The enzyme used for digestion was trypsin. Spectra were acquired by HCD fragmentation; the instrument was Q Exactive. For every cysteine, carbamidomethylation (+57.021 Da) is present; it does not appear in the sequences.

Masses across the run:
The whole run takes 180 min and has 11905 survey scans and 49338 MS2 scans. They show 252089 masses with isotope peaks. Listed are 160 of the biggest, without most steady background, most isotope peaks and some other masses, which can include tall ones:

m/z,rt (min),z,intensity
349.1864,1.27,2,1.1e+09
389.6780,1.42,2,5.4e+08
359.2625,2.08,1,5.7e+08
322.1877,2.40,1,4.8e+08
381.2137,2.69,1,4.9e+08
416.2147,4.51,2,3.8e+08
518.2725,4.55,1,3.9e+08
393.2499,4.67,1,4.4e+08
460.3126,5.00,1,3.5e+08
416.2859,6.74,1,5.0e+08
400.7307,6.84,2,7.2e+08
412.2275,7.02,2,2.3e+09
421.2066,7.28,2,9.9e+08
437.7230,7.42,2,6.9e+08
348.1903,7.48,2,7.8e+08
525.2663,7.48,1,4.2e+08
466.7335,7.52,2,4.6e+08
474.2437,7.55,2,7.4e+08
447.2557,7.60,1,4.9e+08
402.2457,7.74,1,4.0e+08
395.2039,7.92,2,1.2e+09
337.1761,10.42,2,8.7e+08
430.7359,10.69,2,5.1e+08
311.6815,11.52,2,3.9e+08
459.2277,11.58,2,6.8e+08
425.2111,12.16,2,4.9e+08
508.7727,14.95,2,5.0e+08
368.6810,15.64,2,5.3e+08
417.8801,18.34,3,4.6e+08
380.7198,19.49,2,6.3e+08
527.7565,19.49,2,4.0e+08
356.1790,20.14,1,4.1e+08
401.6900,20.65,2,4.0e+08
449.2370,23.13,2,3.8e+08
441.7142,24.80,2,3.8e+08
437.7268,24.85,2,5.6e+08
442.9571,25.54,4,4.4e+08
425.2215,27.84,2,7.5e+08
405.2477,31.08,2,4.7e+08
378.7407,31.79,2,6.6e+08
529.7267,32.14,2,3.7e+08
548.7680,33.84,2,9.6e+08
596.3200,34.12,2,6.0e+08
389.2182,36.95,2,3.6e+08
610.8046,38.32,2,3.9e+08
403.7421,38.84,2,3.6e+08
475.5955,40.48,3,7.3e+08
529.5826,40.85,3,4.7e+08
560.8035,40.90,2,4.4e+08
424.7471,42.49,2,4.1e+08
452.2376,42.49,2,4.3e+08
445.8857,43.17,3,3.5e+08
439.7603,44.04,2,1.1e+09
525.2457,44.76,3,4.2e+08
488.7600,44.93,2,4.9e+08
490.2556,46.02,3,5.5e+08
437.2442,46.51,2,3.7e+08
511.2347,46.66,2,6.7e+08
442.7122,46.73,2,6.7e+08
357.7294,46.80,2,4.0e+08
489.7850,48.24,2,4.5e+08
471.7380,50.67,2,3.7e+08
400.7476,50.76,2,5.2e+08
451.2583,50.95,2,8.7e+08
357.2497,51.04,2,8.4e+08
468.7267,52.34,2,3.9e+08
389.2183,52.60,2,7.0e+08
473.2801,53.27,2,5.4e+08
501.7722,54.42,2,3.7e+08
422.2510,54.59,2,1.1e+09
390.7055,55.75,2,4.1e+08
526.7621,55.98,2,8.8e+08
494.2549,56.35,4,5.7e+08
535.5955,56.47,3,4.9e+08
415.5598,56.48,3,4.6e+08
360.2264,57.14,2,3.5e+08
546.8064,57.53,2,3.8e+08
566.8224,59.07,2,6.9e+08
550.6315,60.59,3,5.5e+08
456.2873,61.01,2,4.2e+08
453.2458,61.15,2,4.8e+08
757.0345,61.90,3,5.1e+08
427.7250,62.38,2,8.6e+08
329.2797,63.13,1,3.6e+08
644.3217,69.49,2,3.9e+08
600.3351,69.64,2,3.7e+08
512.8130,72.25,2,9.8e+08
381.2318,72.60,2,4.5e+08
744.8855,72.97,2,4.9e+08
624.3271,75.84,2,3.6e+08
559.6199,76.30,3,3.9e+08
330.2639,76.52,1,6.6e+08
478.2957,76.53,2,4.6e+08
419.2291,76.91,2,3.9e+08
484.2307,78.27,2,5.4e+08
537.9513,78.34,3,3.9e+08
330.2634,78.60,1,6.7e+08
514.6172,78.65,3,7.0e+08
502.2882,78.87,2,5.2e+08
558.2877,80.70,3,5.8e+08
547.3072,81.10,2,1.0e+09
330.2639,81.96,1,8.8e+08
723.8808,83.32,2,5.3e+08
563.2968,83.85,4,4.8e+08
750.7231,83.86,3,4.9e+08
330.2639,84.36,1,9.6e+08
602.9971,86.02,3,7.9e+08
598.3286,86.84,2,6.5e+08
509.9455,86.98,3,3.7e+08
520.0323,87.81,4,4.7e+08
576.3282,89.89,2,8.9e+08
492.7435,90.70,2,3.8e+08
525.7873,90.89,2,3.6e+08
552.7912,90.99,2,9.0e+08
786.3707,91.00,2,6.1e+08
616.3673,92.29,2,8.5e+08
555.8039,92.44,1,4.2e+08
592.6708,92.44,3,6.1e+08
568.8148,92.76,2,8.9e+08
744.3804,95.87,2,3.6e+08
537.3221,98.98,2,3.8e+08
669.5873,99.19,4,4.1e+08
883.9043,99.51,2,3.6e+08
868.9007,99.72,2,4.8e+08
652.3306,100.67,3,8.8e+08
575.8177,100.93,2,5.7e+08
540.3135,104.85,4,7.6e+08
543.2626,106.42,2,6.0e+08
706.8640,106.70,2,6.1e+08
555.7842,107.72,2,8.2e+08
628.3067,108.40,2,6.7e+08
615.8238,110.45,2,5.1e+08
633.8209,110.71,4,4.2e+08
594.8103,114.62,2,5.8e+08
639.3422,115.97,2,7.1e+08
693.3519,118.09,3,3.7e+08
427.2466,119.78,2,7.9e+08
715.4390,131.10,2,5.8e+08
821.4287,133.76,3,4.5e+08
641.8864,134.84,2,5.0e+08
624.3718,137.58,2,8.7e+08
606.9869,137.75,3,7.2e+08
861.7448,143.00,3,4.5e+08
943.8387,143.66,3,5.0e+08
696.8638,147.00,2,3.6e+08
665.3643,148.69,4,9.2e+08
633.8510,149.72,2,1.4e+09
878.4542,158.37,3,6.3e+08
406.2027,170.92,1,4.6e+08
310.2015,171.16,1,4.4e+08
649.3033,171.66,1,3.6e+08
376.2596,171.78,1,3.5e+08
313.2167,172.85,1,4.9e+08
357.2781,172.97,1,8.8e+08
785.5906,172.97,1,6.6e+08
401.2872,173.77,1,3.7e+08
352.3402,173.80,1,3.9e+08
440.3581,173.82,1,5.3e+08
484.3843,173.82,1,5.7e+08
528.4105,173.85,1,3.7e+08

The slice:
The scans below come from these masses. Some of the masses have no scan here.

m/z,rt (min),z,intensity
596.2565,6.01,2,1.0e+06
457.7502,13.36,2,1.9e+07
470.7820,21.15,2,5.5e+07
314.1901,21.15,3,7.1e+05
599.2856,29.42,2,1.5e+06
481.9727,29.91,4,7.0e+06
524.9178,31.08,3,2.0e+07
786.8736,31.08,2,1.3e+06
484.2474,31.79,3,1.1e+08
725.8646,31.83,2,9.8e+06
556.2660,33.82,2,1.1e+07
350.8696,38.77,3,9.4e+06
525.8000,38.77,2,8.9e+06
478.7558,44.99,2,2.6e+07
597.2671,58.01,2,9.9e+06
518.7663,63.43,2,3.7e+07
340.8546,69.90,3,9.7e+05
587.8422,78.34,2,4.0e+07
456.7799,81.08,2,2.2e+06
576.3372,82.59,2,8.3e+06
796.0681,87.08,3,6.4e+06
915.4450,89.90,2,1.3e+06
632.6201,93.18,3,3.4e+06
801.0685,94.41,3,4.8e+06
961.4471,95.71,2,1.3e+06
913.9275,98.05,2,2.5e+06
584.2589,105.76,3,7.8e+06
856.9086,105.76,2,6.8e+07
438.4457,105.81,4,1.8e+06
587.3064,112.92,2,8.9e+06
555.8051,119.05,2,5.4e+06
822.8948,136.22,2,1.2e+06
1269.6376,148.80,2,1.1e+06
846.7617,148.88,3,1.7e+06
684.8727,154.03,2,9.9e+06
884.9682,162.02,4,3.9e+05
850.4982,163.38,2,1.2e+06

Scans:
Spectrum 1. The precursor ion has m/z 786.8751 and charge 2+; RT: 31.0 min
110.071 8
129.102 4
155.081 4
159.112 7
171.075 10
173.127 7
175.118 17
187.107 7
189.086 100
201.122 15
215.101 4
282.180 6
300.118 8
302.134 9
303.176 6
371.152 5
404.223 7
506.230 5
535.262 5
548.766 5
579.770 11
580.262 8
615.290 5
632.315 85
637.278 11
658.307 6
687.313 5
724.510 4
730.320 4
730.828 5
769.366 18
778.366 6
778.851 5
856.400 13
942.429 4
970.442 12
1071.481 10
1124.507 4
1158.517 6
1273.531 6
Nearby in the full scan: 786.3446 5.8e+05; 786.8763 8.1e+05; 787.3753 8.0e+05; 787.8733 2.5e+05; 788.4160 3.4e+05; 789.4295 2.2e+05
Match: LSVDSTNSHPMTQR
Conf.: near certain
Peak labels:
  189.086 internal ST
  632.315 y5
  769.366 y6
  175.118 y1
  201.122 b2
  856.400 y7
  970.442 y8
  637.278 y11(2+)
  579.770 y10(2+)
  1071.481 y9
  171.075 internal ST-H2O
  302.134 internal SVD
  110.071 immonium H
  159.112 internal SV-CO
  404.223 y3
  173.127 a2
  187.107 internal SV
  282.180 b3-H2O
  1273.531 y11
  303.176 y2
  1158.517 y10
  778.366 prec-NH3(2+)
  535.262 y4
  730.828 y13(2+) iso1
  615.290 y5-NH3
  215.101 internal VD
  730.320 y13(2+)

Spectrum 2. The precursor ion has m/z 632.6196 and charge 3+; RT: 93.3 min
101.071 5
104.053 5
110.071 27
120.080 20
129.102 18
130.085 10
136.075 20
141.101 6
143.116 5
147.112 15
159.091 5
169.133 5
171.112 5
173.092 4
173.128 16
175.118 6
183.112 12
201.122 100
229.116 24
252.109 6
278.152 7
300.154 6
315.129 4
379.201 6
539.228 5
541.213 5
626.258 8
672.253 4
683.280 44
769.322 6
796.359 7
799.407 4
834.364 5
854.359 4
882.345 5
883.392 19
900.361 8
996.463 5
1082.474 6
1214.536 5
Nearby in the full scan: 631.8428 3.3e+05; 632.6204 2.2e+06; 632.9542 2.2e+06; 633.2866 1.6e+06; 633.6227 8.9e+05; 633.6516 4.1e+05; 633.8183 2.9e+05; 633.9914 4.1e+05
Match: DLAMNHSMISLGSCTMK
Conf.: near certain
Peak labels:
  201.122 a2
  683.280 y6
  110.071 immonium H
  229.116 b2
  883.392 y8
  129.102 y1-H2O
  147.112 y1
  130.085 y1-NH3
  626.258 y5
  900.361 b8
  796.359 y7
  278.152 y2
  769.322 b7
  252.109 internal NH
  300.154 b3
  379.201 y3
  1082.474 b10-H2O
  143.116 internal LG-CO
  882.345 b8-H2O
  171.112 internal LG
  834.364 y15(2+)
  104.053 immonium M
  1214.536 y11
  539.228 y4
  996.463 y9

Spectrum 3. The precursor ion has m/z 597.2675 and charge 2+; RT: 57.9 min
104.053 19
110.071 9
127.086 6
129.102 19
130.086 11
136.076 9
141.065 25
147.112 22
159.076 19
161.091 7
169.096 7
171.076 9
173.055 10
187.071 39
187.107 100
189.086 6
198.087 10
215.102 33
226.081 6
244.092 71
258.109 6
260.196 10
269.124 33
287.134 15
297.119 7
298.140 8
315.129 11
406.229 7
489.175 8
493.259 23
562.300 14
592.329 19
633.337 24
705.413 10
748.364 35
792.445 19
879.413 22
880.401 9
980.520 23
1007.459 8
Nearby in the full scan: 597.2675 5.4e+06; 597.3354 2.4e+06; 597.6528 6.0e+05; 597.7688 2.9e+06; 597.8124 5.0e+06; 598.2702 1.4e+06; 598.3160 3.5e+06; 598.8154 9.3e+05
Match: ADGAMDAGNMLK
Conf.: near certain
Peak labels:
  244.092 b3
  187.071 b2
  748.364 y7
  633.337 y6
  147.112 y1
  104.053 immonium M
  129.102 y1-H2O
  159.076 a2
  287.134 a4
  562.300 y5
  315.129 b4
  130.086 y1-NH3
  173.055 internal DG
  260.196 y2
  1007.459 y10
  297.119 b4-H2O
  226.081 b3-H2O

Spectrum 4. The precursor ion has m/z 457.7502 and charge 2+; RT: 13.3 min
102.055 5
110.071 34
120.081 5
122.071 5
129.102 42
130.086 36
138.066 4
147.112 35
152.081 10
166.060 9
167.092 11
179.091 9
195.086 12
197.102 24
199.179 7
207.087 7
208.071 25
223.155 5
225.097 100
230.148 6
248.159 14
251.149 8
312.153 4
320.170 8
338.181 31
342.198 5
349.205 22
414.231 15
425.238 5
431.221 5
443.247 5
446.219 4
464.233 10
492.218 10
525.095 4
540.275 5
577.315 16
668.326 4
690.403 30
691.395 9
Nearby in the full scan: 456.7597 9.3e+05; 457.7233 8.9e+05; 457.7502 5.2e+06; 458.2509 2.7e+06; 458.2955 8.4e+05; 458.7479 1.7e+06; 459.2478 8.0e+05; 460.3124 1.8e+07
Match: SHLIDTTK
Conf.: near certain
Peak labels:
  225.097 b2
  129.102 y1-H2O
  130.086 y1-NH3
  147.112 y1
  110.071 immonium H
  338.181 b3
  690.403 y6
  197.102 a2
  349.205 y3
  577.315 y5
  414.231 y7(2+)
  248.159 y2
  464.233 y4
  251.149 internal HL
  320.170 b3-H2O
  207.087 b2-H2O
  230.148 y2-H2O
  342.198 internal LID
  223.155 internal HL-CO
  443.247 internal LIDT
  446.219 y4-H2O

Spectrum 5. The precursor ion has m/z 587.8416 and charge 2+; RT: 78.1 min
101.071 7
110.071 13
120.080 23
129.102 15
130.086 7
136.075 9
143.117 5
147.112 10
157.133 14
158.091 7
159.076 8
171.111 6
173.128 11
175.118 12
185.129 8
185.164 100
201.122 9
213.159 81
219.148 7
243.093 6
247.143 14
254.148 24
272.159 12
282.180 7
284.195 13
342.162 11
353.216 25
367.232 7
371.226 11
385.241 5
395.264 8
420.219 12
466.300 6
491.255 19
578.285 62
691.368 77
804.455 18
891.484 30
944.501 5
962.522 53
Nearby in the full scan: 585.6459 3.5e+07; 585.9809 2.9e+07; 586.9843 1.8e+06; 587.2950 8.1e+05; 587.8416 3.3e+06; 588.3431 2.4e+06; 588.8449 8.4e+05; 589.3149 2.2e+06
Match: VLASILSASTGR
Conf.: near certain
Peak labels:
  185.164 a2
  213.159 b2
  691.368 y7
  578.285 y6
  962.522 y10
  891.484 y9
  353.216 b4-H2O
  254.148 internal LAS-H2O
  491.255 y5
  804.455 y8
  157.133 internal LA-CO
  284.195 b3
  272.159 internal LAS
  420.219 y4
  175.118 y1
  173.128 internal SI-CO
  371.226 b4
  201.122 internal SI
  185.129 internal LA
  159.076 internal AS
  158.091 y1-NH3
  466.300 b5-H2O
  385.241 internal LASI

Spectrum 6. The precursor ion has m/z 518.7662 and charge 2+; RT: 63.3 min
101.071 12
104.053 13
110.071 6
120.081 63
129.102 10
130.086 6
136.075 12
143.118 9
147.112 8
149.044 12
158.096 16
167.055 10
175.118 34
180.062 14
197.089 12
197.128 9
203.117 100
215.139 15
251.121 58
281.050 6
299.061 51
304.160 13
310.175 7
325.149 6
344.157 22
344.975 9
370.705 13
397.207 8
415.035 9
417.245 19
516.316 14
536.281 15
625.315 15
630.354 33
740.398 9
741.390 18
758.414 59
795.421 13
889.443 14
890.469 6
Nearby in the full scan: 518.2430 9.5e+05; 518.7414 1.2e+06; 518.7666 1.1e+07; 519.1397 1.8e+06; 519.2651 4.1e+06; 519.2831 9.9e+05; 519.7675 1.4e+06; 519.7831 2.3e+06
Match: FMQNVLER
Conf.: near certain
Peak labels:
  120.081 immonium F
  758.414 y6
  251.121 a2
  175.118 y1
  630.354 y5
  417.245 y3
  741.390 y6-NH3
  516.316 y4
  304.160 y2
  104.053 immonium M
  370.705 y6-H2O(2+)
  101.071 immonium Q
  740.398 y6-H2O

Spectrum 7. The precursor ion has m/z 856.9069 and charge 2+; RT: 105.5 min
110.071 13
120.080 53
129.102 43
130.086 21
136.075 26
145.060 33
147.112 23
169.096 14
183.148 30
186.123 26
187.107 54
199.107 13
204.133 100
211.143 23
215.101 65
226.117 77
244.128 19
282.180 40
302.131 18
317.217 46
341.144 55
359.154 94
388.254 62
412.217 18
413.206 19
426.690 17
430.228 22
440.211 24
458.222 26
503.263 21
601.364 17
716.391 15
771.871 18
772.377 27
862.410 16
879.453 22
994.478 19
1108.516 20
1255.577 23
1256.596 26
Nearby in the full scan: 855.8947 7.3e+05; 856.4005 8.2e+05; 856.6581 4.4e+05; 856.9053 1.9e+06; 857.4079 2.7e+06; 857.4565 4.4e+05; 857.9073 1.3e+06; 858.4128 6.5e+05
Match: GSVDVFNDYDNVALGK
Conf.: near certain
Peak labels:
  204.133 y2
  359.154 b4
  226.117 b3-H2O
  215.101 internal VD
  388.254 y4
  341.144 b4-H2O
  187.107 y2-NH3
  120.080 immonium F
  317.217 y3
  129.102 y1-H2O
  145.060 b2
  186.123 y2-H2O
  458.222 b5
  136.075 immonium Y
  440.211 b5-H2O
  147.112 y1
  430.228 a5
  879.453 y8
  130.086 y1-NH3
  1108.516 y10
  244.128 b3
  994.478 y9
  302.131 internal SVD
  601.364 y6
  716.391 y7

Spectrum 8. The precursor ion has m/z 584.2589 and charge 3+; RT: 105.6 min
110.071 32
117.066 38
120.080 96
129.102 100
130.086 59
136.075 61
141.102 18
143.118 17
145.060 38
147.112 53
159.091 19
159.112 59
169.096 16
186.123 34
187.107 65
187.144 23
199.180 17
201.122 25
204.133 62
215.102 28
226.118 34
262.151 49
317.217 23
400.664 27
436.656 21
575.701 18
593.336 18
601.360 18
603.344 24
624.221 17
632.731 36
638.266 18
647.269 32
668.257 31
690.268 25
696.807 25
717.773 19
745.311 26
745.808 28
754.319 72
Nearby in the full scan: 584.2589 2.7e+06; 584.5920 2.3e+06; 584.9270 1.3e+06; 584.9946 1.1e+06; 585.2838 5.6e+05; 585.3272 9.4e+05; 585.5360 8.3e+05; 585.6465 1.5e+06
Against scan 7, this peptide measures about 37.96 Da heavier. Shared peaks include scan 7's b2, y1, y2, y3 and y6.
Match: GSVDVFNDYDNVALGK with a calcium ion in place of two protons (+37.947 Da) (unlocalised)
Conf.: very likely
Peak labels:
  129.102 y1-H2O
  120.080 immonium F
  754.319 y13(2+)
  187.107 y2-NH3
  204.133 y2
  136.075 immonium Y
  130.086 y1-NH3
  159.112 y3(2+)
  147.112 y1
  117.066 a2
  145.060 b2
  186.123 y2-H2O
  226.118 b3-H2O
  647.269 y11(2+)
  745.808 y13-NH3(2+)
  215.102 internal VD
  745.311 y13-H2O(2+)
  696.807 y12(2+)
  317.217 y3
  638.266 y11-H2O(2+)
  601.360 y6

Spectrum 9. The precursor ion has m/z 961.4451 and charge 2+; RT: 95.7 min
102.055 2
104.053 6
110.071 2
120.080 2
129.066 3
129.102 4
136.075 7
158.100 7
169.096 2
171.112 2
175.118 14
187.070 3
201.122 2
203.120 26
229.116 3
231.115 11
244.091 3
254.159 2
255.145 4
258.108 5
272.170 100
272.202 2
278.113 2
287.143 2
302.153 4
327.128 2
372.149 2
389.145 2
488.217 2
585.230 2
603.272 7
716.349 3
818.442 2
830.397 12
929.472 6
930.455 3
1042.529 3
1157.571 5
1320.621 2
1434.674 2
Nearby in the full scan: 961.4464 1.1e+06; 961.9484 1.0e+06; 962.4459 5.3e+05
Match: MVAGENYDLVNIESDPR
Conf.: near certain
Peak labels:
  272.170 y2
  203.120 a2
  175.118 y1
  830.397 y7
  231.115 b2
  136.075 immonium Y
  603.272 y5
  104.053 immonium M
  929.472 y8
  1157.571 y10
  258.108 internal AGE
  302.153 b3
  255.145 y2-NH3
  1042.529 y9
  129.066 internal AG
  244.091 internal EN
  187.070 internal GE
  716.349 y6
  229.116 internal DL
  254.159 y2-H2O
  585.230 b6-NH3
  1320.621 y11
  171.112 internal VA
  278.113 internal NY
  488.217 b5
  372.149 internal AGEN
  102.055 immonium E
  201.122 internal DL-CO
  1434.674 y12

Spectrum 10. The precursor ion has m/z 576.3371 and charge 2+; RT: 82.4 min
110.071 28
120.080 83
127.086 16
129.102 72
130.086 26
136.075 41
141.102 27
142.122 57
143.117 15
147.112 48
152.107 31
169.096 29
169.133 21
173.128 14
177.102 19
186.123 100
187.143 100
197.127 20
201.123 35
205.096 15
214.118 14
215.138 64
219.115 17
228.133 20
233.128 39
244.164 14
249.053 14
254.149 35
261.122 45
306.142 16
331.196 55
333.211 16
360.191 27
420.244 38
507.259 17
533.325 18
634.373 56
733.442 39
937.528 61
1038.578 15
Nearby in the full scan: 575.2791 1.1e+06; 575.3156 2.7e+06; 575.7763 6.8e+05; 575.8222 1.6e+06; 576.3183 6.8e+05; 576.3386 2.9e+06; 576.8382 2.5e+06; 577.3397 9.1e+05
Match: LTGFVTISSVK
Conf.: near certain
Peak labels:
  187.143 a2
  120.080 immonium F
  129.102 y1-H2O
  215.138 b2
  937.528 y9
  634.373 y6
  147.112 y1
  733.442 y7
  420.244 y4
  254.149 b3-H2O
  201.123 internal VT
  130.086 y1-NH3
  197.127 b2-H2O
  177.102 internal GF-CO
  533.325 y5
  306.142 internal TGF
  333.211 y3
  1038.578 y10
  205.096 internal GF
  173.128 internal VT-CO
  244.164 a3

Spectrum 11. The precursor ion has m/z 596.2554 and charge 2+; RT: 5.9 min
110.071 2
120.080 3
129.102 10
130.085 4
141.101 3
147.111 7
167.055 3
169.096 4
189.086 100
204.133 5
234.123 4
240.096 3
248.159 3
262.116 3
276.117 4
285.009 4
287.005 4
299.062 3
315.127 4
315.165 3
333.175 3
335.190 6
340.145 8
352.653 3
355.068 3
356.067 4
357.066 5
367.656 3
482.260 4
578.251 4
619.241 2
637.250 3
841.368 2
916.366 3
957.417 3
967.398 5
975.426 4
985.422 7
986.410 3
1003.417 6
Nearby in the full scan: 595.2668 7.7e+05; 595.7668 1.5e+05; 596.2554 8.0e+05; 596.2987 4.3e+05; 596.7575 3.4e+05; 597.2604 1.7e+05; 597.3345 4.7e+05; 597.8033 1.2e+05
Match: unassigned

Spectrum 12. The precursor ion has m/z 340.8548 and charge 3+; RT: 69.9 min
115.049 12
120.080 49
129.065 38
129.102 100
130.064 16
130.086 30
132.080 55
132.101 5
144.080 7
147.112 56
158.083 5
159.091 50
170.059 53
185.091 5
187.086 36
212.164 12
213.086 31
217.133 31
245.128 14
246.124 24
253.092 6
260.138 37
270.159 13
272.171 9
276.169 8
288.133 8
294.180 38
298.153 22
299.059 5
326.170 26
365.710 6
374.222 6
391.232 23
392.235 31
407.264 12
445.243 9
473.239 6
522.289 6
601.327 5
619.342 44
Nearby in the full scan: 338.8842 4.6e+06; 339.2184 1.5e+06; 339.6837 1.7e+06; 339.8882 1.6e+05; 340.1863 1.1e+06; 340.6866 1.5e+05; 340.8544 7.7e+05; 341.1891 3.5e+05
Match: SWKPDLFK
Conf.: near certain
Peak labels:
  129.102 y1-H2O
  147.112 y1
  159.091 immonium W
  120.080 immonium F
  619.342 y5
  294.180 y2
  130.086 y1-NH3
  326.170 internal PDL
  246.124 a2
  407.264 y3
  276.169 y2-H2O
  374.222 y6(2+)
  522.289 y4
  365.710 y6-NH3(2+)
  473.239 internal PDLF
  601.327 y5-H2O

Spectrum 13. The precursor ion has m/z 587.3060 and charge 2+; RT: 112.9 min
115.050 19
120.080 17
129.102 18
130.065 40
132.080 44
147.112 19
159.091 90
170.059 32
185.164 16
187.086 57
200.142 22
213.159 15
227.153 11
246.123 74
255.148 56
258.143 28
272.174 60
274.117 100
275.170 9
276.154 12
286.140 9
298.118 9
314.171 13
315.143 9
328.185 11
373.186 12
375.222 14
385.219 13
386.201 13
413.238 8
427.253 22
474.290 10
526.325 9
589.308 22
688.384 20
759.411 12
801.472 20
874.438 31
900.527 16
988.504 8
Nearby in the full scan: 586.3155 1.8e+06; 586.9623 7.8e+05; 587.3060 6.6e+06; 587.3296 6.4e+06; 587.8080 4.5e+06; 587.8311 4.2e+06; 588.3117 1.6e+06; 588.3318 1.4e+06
Match: WLDGLWQQK
Conf.: near certain
Peak labels:
  159.091 immonium W
  272.174 a2
  874.438 y7
  258.143 y2-NH3
  589.308 y4
  147.112 y1
  129.102 y1-H2O
  385.219 y3-H2O
  386.201 y3-NH3
  759.411 y6
  286.140 internal LDG
  275.170 y2

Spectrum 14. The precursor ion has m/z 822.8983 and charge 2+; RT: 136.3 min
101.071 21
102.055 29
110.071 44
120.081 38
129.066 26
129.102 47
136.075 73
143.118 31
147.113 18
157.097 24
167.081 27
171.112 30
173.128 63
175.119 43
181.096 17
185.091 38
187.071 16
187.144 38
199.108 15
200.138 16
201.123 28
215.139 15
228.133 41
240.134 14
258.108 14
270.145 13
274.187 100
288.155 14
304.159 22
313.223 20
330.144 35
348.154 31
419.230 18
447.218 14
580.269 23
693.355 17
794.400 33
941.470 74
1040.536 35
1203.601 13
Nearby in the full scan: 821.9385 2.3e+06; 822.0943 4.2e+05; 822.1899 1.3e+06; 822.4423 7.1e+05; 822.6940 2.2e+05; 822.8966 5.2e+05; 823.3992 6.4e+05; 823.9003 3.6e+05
Match: AGEPSYVFTLFEER
Conf.: near certain
Peak labels:
  941.470 y7
  136.075 immonium Y
  175.119 y1
  120.081 immonium F
  1040.536 y8
  330.144 internal PSY-H2O
  794.400 y6
  348.154 internal PSY
  102.055 immonium E
  129.066 b2
  580.269 y4
  304.159 y2
  101.071 a2
  693.355 y5
  258.108 b3
  1203.601 y9

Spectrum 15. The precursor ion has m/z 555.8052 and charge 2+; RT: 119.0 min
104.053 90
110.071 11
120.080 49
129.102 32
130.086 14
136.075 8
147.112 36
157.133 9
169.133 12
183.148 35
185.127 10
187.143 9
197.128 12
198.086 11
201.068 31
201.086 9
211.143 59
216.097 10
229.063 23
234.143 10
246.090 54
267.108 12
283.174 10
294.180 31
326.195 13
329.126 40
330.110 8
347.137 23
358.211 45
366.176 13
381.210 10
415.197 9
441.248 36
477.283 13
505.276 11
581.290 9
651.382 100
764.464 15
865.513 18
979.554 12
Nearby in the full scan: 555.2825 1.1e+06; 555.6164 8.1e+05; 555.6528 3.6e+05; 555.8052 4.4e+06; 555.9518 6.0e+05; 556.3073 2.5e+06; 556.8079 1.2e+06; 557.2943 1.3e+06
Match: MNTLPLFFK
Conf.: near certain
Peak labels:
  651.382 y5
  104.053 immonium M
  211.143 internal LP
  246.090 b2
  120.080 immonium F
  358.211 internal PLF
  329.126 b3-H2O
  441.248 y3
  147.112 y1
  183.148 internal LP-CO
  129.102 y1-H2O
  294.180 y2
  229.063 b2-NH3
  347.137 b3
  865.513 y7
  764.464 y6
  130.086 y1-NH3
  326.195 y5(2+)
  979.554 y8
  198.086 internal NT-H2O
  505.276 internal PLFF
  216.097 internal NT
  330.110 b3-NH3

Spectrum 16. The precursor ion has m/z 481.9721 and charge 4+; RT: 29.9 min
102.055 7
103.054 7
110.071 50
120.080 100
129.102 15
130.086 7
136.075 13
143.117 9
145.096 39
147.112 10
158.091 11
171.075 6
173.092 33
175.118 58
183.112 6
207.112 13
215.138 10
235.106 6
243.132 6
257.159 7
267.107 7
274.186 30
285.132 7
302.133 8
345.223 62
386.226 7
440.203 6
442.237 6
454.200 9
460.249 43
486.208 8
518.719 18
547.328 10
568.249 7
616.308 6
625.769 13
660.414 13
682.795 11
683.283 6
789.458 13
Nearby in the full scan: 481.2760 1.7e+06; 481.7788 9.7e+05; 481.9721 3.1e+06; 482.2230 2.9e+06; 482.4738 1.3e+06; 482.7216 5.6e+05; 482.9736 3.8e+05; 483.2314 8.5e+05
Match: FSNHFHHEVDNTDAVR
Conf.: near certain
Peak labels:
  120.080 immonium F
  345.223 y3
  175.118 y1
  110.071 immonium H
  460.249 y4
  274.186 y2
  518.719 b8(2+)
  207.112 a2
  625.769 b10(2+)
  158.091 y1-NH3
  682.795 b11(2+)
  454.200 b7(2+)
  486.208 b4
  267.107 internal HE
  285.132 internal HF
  568.249 b9(2+)
  102.055 immonium E
  257.159 y2-NH3
  235.106 b2
  442.237 y4-H2O

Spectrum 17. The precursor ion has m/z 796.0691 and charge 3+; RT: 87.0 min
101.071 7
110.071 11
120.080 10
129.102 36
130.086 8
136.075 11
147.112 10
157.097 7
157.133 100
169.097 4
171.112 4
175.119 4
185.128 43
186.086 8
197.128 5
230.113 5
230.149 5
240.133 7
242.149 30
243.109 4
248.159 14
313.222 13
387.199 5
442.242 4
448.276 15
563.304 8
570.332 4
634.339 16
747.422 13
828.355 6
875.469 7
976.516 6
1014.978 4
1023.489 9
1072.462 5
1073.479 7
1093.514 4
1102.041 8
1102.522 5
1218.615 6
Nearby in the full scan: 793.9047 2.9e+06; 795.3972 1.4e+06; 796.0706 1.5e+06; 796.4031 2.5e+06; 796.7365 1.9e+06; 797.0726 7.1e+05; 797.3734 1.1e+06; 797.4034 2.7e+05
Match: AIGVGQYQHDVNQTQLADSLTK
Conf.: near certain
Peak labels:
  157.133 a2
  185.128 b2
  129.102 y1-H2O
  242.149 b3
  634.339 y6
  448.276 y4
  248.159 y2
  747.422 y7
  110.071 immonium H
  136.075 immonium Y
  147.112 y1
  1023.489 y18(2+)
  130.086 y1-NH3
  563.304 y5
  186.086 internal GQ
  101.071 immonium Q
  875.469 y8
  157.097 internal GV
  976.516 y9
  1218.615 y11
  230.149 y2-H2O
  230.113 internal QT
  171.112 internal IG
  243.109 internal NQ
  1014.978 y18-NH3(2+)

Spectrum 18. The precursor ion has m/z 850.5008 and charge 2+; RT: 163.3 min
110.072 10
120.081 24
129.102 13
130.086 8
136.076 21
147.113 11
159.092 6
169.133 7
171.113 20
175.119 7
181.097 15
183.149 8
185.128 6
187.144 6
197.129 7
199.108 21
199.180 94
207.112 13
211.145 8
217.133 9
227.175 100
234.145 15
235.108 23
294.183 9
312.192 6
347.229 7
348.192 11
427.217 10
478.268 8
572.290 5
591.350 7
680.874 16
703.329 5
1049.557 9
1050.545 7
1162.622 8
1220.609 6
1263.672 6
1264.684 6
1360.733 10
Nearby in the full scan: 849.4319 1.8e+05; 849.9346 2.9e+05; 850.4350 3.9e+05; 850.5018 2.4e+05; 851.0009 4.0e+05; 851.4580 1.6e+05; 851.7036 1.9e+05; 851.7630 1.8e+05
Match: LIIPTIDTELLMLSK
Conf.: near certain
Peak labels:
  227.175 b2
  199.180 a2
  199.108 internal PT
  171.113 internal PT-CO
  680.874 y12(2+)
  181.097 internal PT-H2O
  234.145 y2
  129.102 y1-H2O
  147.113 y1
  427.217 internal PTID
  1360.733 y12
  1049.557 y9
  294.183 internal IPT-H2O
  211.145 internal IP
  130.086 y1-NH3
  478.268 y4
  183.149 internal IP-CO
  1162.622 y10
  347.229 y3
  591.350 y5
  312.192 internal IPT
  1264.684 y11 iso1
  1263.672 y11

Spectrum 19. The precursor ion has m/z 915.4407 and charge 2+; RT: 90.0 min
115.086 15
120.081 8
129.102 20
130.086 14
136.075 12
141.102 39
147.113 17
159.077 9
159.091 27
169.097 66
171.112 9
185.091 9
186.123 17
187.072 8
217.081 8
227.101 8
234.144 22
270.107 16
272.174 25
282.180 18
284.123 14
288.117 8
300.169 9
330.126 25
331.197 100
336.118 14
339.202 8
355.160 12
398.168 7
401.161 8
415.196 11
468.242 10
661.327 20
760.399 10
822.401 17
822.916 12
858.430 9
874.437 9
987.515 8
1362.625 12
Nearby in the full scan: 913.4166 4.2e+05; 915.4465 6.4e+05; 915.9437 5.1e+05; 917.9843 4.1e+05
Match: GEPALGGTCLNVGCIPSK
Conf.: near certain
Peak labels:
  331.197 y3
  169.097 internal PA
  141.102 internal PA-CO
  234.144 y2
  129.102 y1-H2O
  661.327 y6
  282.180 internal PAL
  147.113 y1
  822.401 y16(2+)
  284.123 b3
  130.086 y1-NH3
  1362.625 y13
  355.160 b4
  468.242 b5
  760.399 y7
  171.112 internal LG
  159.077 a2
  874.437 y8
  185.091 internal PS
  339.202 internal PALG
  187.072 b2
  987.515 y9
  227.101 internal EP

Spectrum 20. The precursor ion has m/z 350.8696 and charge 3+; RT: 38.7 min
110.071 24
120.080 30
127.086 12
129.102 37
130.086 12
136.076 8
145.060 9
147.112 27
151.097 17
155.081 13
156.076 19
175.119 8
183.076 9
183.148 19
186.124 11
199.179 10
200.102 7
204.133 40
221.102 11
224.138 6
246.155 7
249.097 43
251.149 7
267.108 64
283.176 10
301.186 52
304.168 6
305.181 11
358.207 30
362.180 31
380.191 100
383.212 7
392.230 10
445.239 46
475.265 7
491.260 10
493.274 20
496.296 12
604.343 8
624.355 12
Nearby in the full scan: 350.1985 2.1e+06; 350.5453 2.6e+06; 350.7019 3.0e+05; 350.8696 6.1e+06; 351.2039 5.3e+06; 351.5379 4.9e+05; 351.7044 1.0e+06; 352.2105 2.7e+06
Match: EHLLISGPGK
Conf.: near certain
Peak labels:
  380.191 b3
  267.108 b2
  301.186 y3
  445.239 y5
  249.097 b2-H2O
  204.133 y2
  129.102 y1-H2O
  362.180 b3-H2O
  358.207 y4
  147.112 y1
  110.071 immonium H
  493.274 b4
  151.097 y3(2+)
  155.081 internal GP
  127.086 internal GP-CO
  130.086 y1-NH3
  186.124 y2-H2O
  283.176 y3-H2O
  145.060 internal SG
  475.265 b4-H2O
  251.149 internal HL

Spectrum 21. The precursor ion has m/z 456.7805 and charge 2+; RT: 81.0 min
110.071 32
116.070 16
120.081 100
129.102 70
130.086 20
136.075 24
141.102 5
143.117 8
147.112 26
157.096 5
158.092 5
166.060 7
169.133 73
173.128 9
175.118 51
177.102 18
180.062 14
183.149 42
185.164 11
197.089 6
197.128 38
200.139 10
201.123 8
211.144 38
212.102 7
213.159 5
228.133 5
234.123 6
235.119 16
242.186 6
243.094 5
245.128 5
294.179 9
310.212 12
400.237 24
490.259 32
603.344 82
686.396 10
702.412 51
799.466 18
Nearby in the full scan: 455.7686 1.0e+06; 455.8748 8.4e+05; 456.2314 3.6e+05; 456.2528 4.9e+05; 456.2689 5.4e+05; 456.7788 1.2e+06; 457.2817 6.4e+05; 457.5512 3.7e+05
Match: LPVLSLDR
Conf.: near certain
Peak labels:
  603.344 y5
  702.412 y6
  175.118 y1
  183.149 a2
  211.144 b2
  490.259 y4
  400.237 y7(2+)
  799.466 y7
  310.212 b3
  158.092 y1-NH3

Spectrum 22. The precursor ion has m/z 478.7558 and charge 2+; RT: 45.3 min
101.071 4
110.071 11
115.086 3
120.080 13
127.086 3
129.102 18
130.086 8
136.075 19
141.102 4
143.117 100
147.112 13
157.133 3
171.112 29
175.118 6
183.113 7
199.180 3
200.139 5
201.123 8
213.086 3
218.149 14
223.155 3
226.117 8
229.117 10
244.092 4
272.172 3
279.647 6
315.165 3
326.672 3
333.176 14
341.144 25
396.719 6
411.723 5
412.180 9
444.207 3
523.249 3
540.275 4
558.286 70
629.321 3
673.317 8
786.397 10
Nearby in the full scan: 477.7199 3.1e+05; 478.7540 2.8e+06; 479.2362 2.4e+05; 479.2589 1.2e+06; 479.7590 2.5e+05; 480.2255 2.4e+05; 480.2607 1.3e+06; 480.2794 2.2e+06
Match: GILDPQDAK
Conf.: near certain
Peak labels:
  143.117 a2
  558.286 y5
  171.112 b2
  341.144 internal DPQ
  129.102 y1-H2O
  333.176 y3
  218.149 y2
  147.112 y1
  786.397 y7
  229.117 internal LD
  412.180 internal PQDA
  226.117 internal PQ
  673.317 y6
  201.123 y2-NH3
  130.086 y1-NH3
  279.647 y5(2+)
  200.139 y2-H2O
  101.071 immonium Q
  540.275 y5-H2O
  244.092 internal QD
  315.165 y3-H2O
  444.207 y4-NH3
  213.086 internal DP

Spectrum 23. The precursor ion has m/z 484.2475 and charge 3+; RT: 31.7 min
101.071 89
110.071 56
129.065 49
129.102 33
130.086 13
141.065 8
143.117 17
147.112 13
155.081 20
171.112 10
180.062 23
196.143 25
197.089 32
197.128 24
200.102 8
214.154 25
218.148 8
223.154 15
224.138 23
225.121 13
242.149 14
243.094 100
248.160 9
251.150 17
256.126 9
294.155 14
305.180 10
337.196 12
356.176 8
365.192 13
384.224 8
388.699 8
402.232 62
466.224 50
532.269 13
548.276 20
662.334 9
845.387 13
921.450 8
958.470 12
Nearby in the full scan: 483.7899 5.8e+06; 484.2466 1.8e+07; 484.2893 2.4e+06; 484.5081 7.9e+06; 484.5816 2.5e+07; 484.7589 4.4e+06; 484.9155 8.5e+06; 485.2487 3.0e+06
Match: GAAGVHIEDQAPGTK
Conf.: near certain
Peak labels:
  101.071 a2
  402.232 y4
  110.071 immonium H
  129.065 b2
  129.102 y1-H2O
  548.276 y10(2+)
  294.155 internal GVH
  845.387 y8
  130.086 y1-NH3
  365.192 internal AGVH
  147.112 y1
  958.470 y9
  305.180 y3
  256.126 internal PGT
  248.160 y2
  384.224 y4-H2O
  200.102 b3

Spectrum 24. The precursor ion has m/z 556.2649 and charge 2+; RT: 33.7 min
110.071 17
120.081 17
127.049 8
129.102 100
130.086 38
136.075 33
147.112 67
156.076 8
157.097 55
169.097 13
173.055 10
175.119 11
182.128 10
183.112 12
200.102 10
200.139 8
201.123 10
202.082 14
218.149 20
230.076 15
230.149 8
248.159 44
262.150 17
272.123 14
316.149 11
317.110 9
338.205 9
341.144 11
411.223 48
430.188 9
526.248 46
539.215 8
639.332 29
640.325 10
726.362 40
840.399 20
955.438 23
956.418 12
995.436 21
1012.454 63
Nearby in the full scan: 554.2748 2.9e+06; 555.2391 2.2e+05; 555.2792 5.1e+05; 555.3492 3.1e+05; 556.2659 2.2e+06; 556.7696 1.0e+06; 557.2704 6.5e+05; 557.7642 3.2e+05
Match: VGDNSLDYTK
Conf.: near certain
Peak labels:
  129.102 a2
  147.112 y1
  1012.454 y9
  157.097 b2
  411.223 y3
  526.248 y4
  248.159 y2
  726.362 y6
  130.086 y1-NH3
  136.075 immonium Y
  639.332 y5
  955.438 y8
  995.436 y9-NH3
  840.399 y7
  230.076 internal DN
  272.123 b3
  202.082 internal NS
  183.112 internal SL-H2O
  316.149 internal SLD
  173.055 internal GD
  201.123 internal SL
  317.110 internal DNS
  430.188 internal DNSL
  230.149 y2-H2O

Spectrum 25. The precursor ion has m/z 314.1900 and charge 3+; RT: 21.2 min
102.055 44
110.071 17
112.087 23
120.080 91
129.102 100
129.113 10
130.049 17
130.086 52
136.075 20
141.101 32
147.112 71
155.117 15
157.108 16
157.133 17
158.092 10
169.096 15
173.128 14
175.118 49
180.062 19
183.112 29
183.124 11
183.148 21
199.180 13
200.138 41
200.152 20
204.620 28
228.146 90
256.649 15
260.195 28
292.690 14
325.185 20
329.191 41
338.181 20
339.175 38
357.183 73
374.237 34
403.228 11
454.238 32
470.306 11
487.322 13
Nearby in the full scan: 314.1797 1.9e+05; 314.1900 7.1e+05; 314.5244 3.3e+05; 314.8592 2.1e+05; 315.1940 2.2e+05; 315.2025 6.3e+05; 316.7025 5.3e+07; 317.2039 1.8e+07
Match: RAEPINLK
Conf.: near certain
Peak labels:
  129.102 y1-H2O
  228.146 b2
  357.183 b3
  147.112 y1
  130.086 y1-NH3
  102.055 immonium E
  329.191 a3
  339.175 b3-H2O
  374.237 y3
  454.238 b4
  260.195 y2
  112.087 immonium R-NH3
  200.152 a2
  325.185 internal PIN
  292.690 y5(2+)
  487.322 y4
  129.113 a1

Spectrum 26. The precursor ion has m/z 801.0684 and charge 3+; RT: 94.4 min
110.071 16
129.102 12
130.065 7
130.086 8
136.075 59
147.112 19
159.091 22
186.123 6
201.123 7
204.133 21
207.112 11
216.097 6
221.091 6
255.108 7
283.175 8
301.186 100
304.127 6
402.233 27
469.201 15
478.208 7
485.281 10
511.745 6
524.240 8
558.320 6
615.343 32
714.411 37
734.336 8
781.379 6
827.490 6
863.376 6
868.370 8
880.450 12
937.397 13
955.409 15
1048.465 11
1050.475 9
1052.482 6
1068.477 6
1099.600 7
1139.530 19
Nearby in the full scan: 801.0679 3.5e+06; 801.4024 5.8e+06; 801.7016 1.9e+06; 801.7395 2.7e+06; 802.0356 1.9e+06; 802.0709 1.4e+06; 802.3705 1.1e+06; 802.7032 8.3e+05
Match: unidentified

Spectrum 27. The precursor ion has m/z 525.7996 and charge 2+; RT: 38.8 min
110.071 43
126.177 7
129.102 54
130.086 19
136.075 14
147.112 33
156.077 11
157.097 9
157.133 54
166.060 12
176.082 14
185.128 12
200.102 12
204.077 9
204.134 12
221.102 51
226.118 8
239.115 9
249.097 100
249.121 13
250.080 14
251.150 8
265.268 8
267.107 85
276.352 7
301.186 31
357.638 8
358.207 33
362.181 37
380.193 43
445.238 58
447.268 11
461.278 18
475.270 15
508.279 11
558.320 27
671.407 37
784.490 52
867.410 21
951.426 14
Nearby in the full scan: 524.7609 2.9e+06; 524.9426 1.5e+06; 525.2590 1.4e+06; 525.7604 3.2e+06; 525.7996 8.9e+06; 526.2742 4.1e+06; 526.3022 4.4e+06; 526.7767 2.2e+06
Same neutral mass as scan 20, in a different charge state and at about the same time. Shared peaks include that scan's b2, b3, y1, y2, y3, y4 and y5.
Match: EHLLISGPGK
Conf.: near certain
Peak labels:
  249.097 b2-H2O
  267.107 b2
  445.238 y5
  129.102 y1-H2O
  784.490 y8
  380.193 b3
  110.071 immonium H
  671.407 y7
  362.181 b3-H2O
  358.207 y4
  147.112 y1
  301.186 y3
  558.320 y6
  130.086 y1-NH3
  461.278 y9(2+)
  475.270 b4-H2O
  204.134 y2
  239.115 a2
  251.150 internal HL

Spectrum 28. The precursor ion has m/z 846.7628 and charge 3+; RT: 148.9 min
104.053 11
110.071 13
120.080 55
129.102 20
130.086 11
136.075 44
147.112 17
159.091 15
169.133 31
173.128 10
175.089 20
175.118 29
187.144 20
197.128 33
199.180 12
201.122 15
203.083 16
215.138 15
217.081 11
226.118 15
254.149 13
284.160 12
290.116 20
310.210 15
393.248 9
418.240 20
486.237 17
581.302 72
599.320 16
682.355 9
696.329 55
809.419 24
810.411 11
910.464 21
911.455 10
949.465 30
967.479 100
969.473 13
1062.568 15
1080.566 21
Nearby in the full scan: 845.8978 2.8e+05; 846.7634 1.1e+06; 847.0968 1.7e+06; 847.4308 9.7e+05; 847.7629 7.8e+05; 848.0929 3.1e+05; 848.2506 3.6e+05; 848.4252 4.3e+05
Match: MASPVLTVDNTDTLLGTLDYGSVR
Conf.: near certain
Peak labels:
  967.479 y9
  581.302 y5
  696.329 y6
  136.075 immonium Y
  197.128 internal PV
  169.133 internal PV-CO
  949.465 y9-H2O
  175.118 y1
  809.419 y7
  1080.566 y10
  910.464 y8
  418.240 y4
  187.144 internal LT-CO
  175.089 a2
  290.116 b3
  486.237 b5
  203.083 b2
  599.320 b6
  201.122 internal TV
  310.210 internal PVL
  215.138 internal LT
  284.160 internal SPV
  217.081 internal TD
  104.053 immonium M
  173.128 internal TV-CO
  682.355 b7-H2O

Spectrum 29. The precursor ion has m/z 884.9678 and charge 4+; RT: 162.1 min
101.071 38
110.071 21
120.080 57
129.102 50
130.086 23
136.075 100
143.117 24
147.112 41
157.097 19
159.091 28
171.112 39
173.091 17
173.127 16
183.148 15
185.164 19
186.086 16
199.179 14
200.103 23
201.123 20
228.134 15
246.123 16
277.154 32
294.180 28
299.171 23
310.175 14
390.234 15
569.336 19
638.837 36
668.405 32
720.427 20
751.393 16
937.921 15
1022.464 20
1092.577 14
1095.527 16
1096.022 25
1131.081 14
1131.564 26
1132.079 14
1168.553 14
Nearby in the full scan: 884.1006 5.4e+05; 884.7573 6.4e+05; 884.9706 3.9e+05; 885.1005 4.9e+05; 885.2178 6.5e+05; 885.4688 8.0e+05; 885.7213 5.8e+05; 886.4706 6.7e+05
Match: no reliable match

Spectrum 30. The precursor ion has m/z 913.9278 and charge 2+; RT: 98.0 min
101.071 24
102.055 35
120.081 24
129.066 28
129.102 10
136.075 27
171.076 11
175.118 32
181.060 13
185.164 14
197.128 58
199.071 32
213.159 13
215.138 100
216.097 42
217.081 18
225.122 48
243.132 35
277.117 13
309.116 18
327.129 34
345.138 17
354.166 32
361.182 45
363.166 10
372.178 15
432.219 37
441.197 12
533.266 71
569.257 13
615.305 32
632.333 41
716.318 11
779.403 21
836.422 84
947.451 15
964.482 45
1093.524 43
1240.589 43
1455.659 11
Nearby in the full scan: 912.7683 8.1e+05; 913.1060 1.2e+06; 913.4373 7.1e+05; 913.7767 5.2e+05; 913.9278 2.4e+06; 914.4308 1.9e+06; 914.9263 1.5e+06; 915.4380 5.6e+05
Match: EIESQFEQGFVTAGER
Conf.: near certain
Peak labels:
  215.138 a2
  836.422 y8
  533.266 y5
  225.122 b2-H2O
  361.182 y3
  964.482 y9
  1240.589 y11
  1093.524 y10
  216.097 internal SQ
  632.333 y6
  432.219 y4
  243.132 b2
  102.055 a1
  327.129 internal ESQ-H2O
  175.118 y1
  354.166 b3-H2O
  615.305 y6-NH3
  199.071 internal ES-H2O
  129.066 internal AG
  120.081 immonium F
  101.071 immonium Q
  779.403 y7
  217.081 internal ES
  345.138 internal ESQ
  372.178 b3
  947.451 y9-NH3
  277.117 internal FE
  569.257 b5-H2O
  441.197 b4-H2O
  716.318 b6-H2O
  363.166 internal SQF

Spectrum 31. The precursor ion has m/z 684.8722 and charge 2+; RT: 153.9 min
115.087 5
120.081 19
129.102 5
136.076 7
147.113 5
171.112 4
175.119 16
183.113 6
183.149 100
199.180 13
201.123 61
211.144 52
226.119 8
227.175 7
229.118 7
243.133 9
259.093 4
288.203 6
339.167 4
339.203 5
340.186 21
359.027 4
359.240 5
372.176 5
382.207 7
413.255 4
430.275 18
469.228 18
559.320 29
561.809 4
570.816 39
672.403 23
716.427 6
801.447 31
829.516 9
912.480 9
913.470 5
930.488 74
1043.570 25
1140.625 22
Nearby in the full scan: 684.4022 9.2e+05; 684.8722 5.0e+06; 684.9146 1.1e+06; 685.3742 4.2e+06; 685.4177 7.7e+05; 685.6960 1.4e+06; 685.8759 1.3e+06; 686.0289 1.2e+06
Match: DIPLEEIEAALR
Conf.: near certain
Peak labels:
  183.149 internal IP-CO
  930.488 y8
  201.123 a2
  211.144 internal IP
  570.816 y10(2+)
  801.447 y7
  559.320 y5
  1043.570 y9
  672.403 y6
  1140.625 y10
  340.186 internal PLE
  430.275 y4
  469.228 internal PLEE
  175.119 y1
  912.480 y8-H2O
  243.133 internal LE
  229.118 b2
  288.203 y2
  913.470 y8-NH3
  372.176 internal LEE
  359.240 y3
  561.809 y10-H2O(2+)
  413.255 y4-NH3
  259.093 internal EE

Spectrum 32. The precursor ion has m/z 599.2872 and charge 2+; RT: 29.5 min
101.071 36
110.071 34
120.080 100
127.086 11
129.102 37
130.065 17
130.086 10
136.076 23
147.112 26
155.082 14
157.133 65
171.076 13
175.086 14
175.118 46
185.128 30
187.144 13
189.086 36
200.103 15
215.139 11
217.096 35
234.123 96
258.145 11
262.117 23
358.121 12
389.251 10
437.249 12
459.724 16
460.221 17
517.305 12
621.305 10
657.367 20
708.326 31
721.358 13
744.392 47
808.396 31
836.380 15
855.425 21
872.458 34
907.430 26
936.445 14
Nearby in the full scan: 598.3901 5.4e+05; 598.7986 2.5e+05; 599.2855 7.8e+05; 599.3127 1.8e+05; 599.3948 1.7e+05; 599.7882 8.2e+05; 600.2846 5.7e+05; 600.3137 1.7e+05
Match: NFQSGM(ox)QTLR
Conf.: near certain
Peak labels:
  120.080 immonium F
  234.123 a2
  744.392 y7-CH4SO
  175.118 y1
  101.071 immonium Q
  872.458 y8-CH4SO
  808.396 y7
  262.117 b2
  657.367 y6-CH4SO
  460.221 y8-NH3(2+)
  459.724 y8-H2O(2+)
  936.445 y8
  721.358 y6
  517.305 y4
  389.251 y3

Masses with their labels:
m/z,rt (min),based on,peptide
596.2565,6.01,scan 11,unlabelled
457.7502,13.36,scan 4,SHLIDTTK
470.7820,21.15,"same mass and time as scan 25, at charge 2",RAEPINLK
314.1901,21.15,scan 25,RAEPINLK
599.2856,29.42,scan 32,NFQSGM(ox)QTLR
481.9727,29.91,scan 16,FSNHFHHEVDNTDAVR
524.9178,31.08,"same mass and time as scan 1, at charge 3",LSVDSTNSHPMTQR
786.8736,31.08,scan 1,LSVDSTNSHPMTQR
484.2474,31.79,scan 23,GAAGVHIEDQAPGTK
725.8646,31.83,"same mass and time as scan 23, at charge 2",GAAGVHIEDQAPGTK
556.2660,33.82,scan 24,VGDNSLDYTK
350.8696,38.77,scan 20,EHLLISGPGK
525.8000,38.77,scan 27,EHLLISGPGK
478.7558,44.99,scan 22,GILDPQDAK
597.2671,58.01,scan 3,ADGAMDAGNMLK
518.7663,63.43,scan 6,FMQNVLER
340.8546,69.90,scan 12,SWKPDLFK
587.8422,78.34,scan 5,VLASILSASTGR
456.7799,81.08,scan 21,LPVLSLDR
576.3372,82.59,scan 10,LTGFVTISSVK
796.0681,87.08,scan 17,AIGVGQYQHDVNQTQLADSLTK
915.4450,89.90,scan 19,GEPALGGTCLNVGCIPSK
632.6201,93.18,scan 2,DLAMNHSMISLGSCTMK
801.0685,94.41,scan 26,unlabelled
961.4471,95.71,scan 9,MVAGENYDLVNIESDPR
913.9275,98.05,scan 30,EIESQFEQGFVTAGER
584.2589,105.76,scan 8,GSVDVFNDYDNVALGK with a calcium ion in place of two protons (+37.947 Da); the site is not settled
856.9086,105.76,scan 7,GSVDVFNDYDNVALGK
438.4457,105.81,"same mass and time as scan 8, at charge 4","GSVDVFNDYDNVALGK plus a calcium ion in place of two protons (+37.947 Da), site not determined"
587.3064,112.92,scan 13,WLDGLWQQK
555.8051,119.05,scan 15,MNTLPLFFK
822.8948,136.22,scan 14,AGEPSYVFTLFEER
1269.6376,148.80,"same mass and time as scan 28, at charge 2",MASPVLTVDNTDTLLGTLDYGSVR
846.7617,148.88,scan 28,MASPVLTVDNTDTLLGTLDYGSVR
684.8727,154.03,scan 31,DIPLEEIEAALR
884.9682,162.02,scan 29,unlabelled
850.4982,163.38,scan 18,LIIPTIDTELLMLSK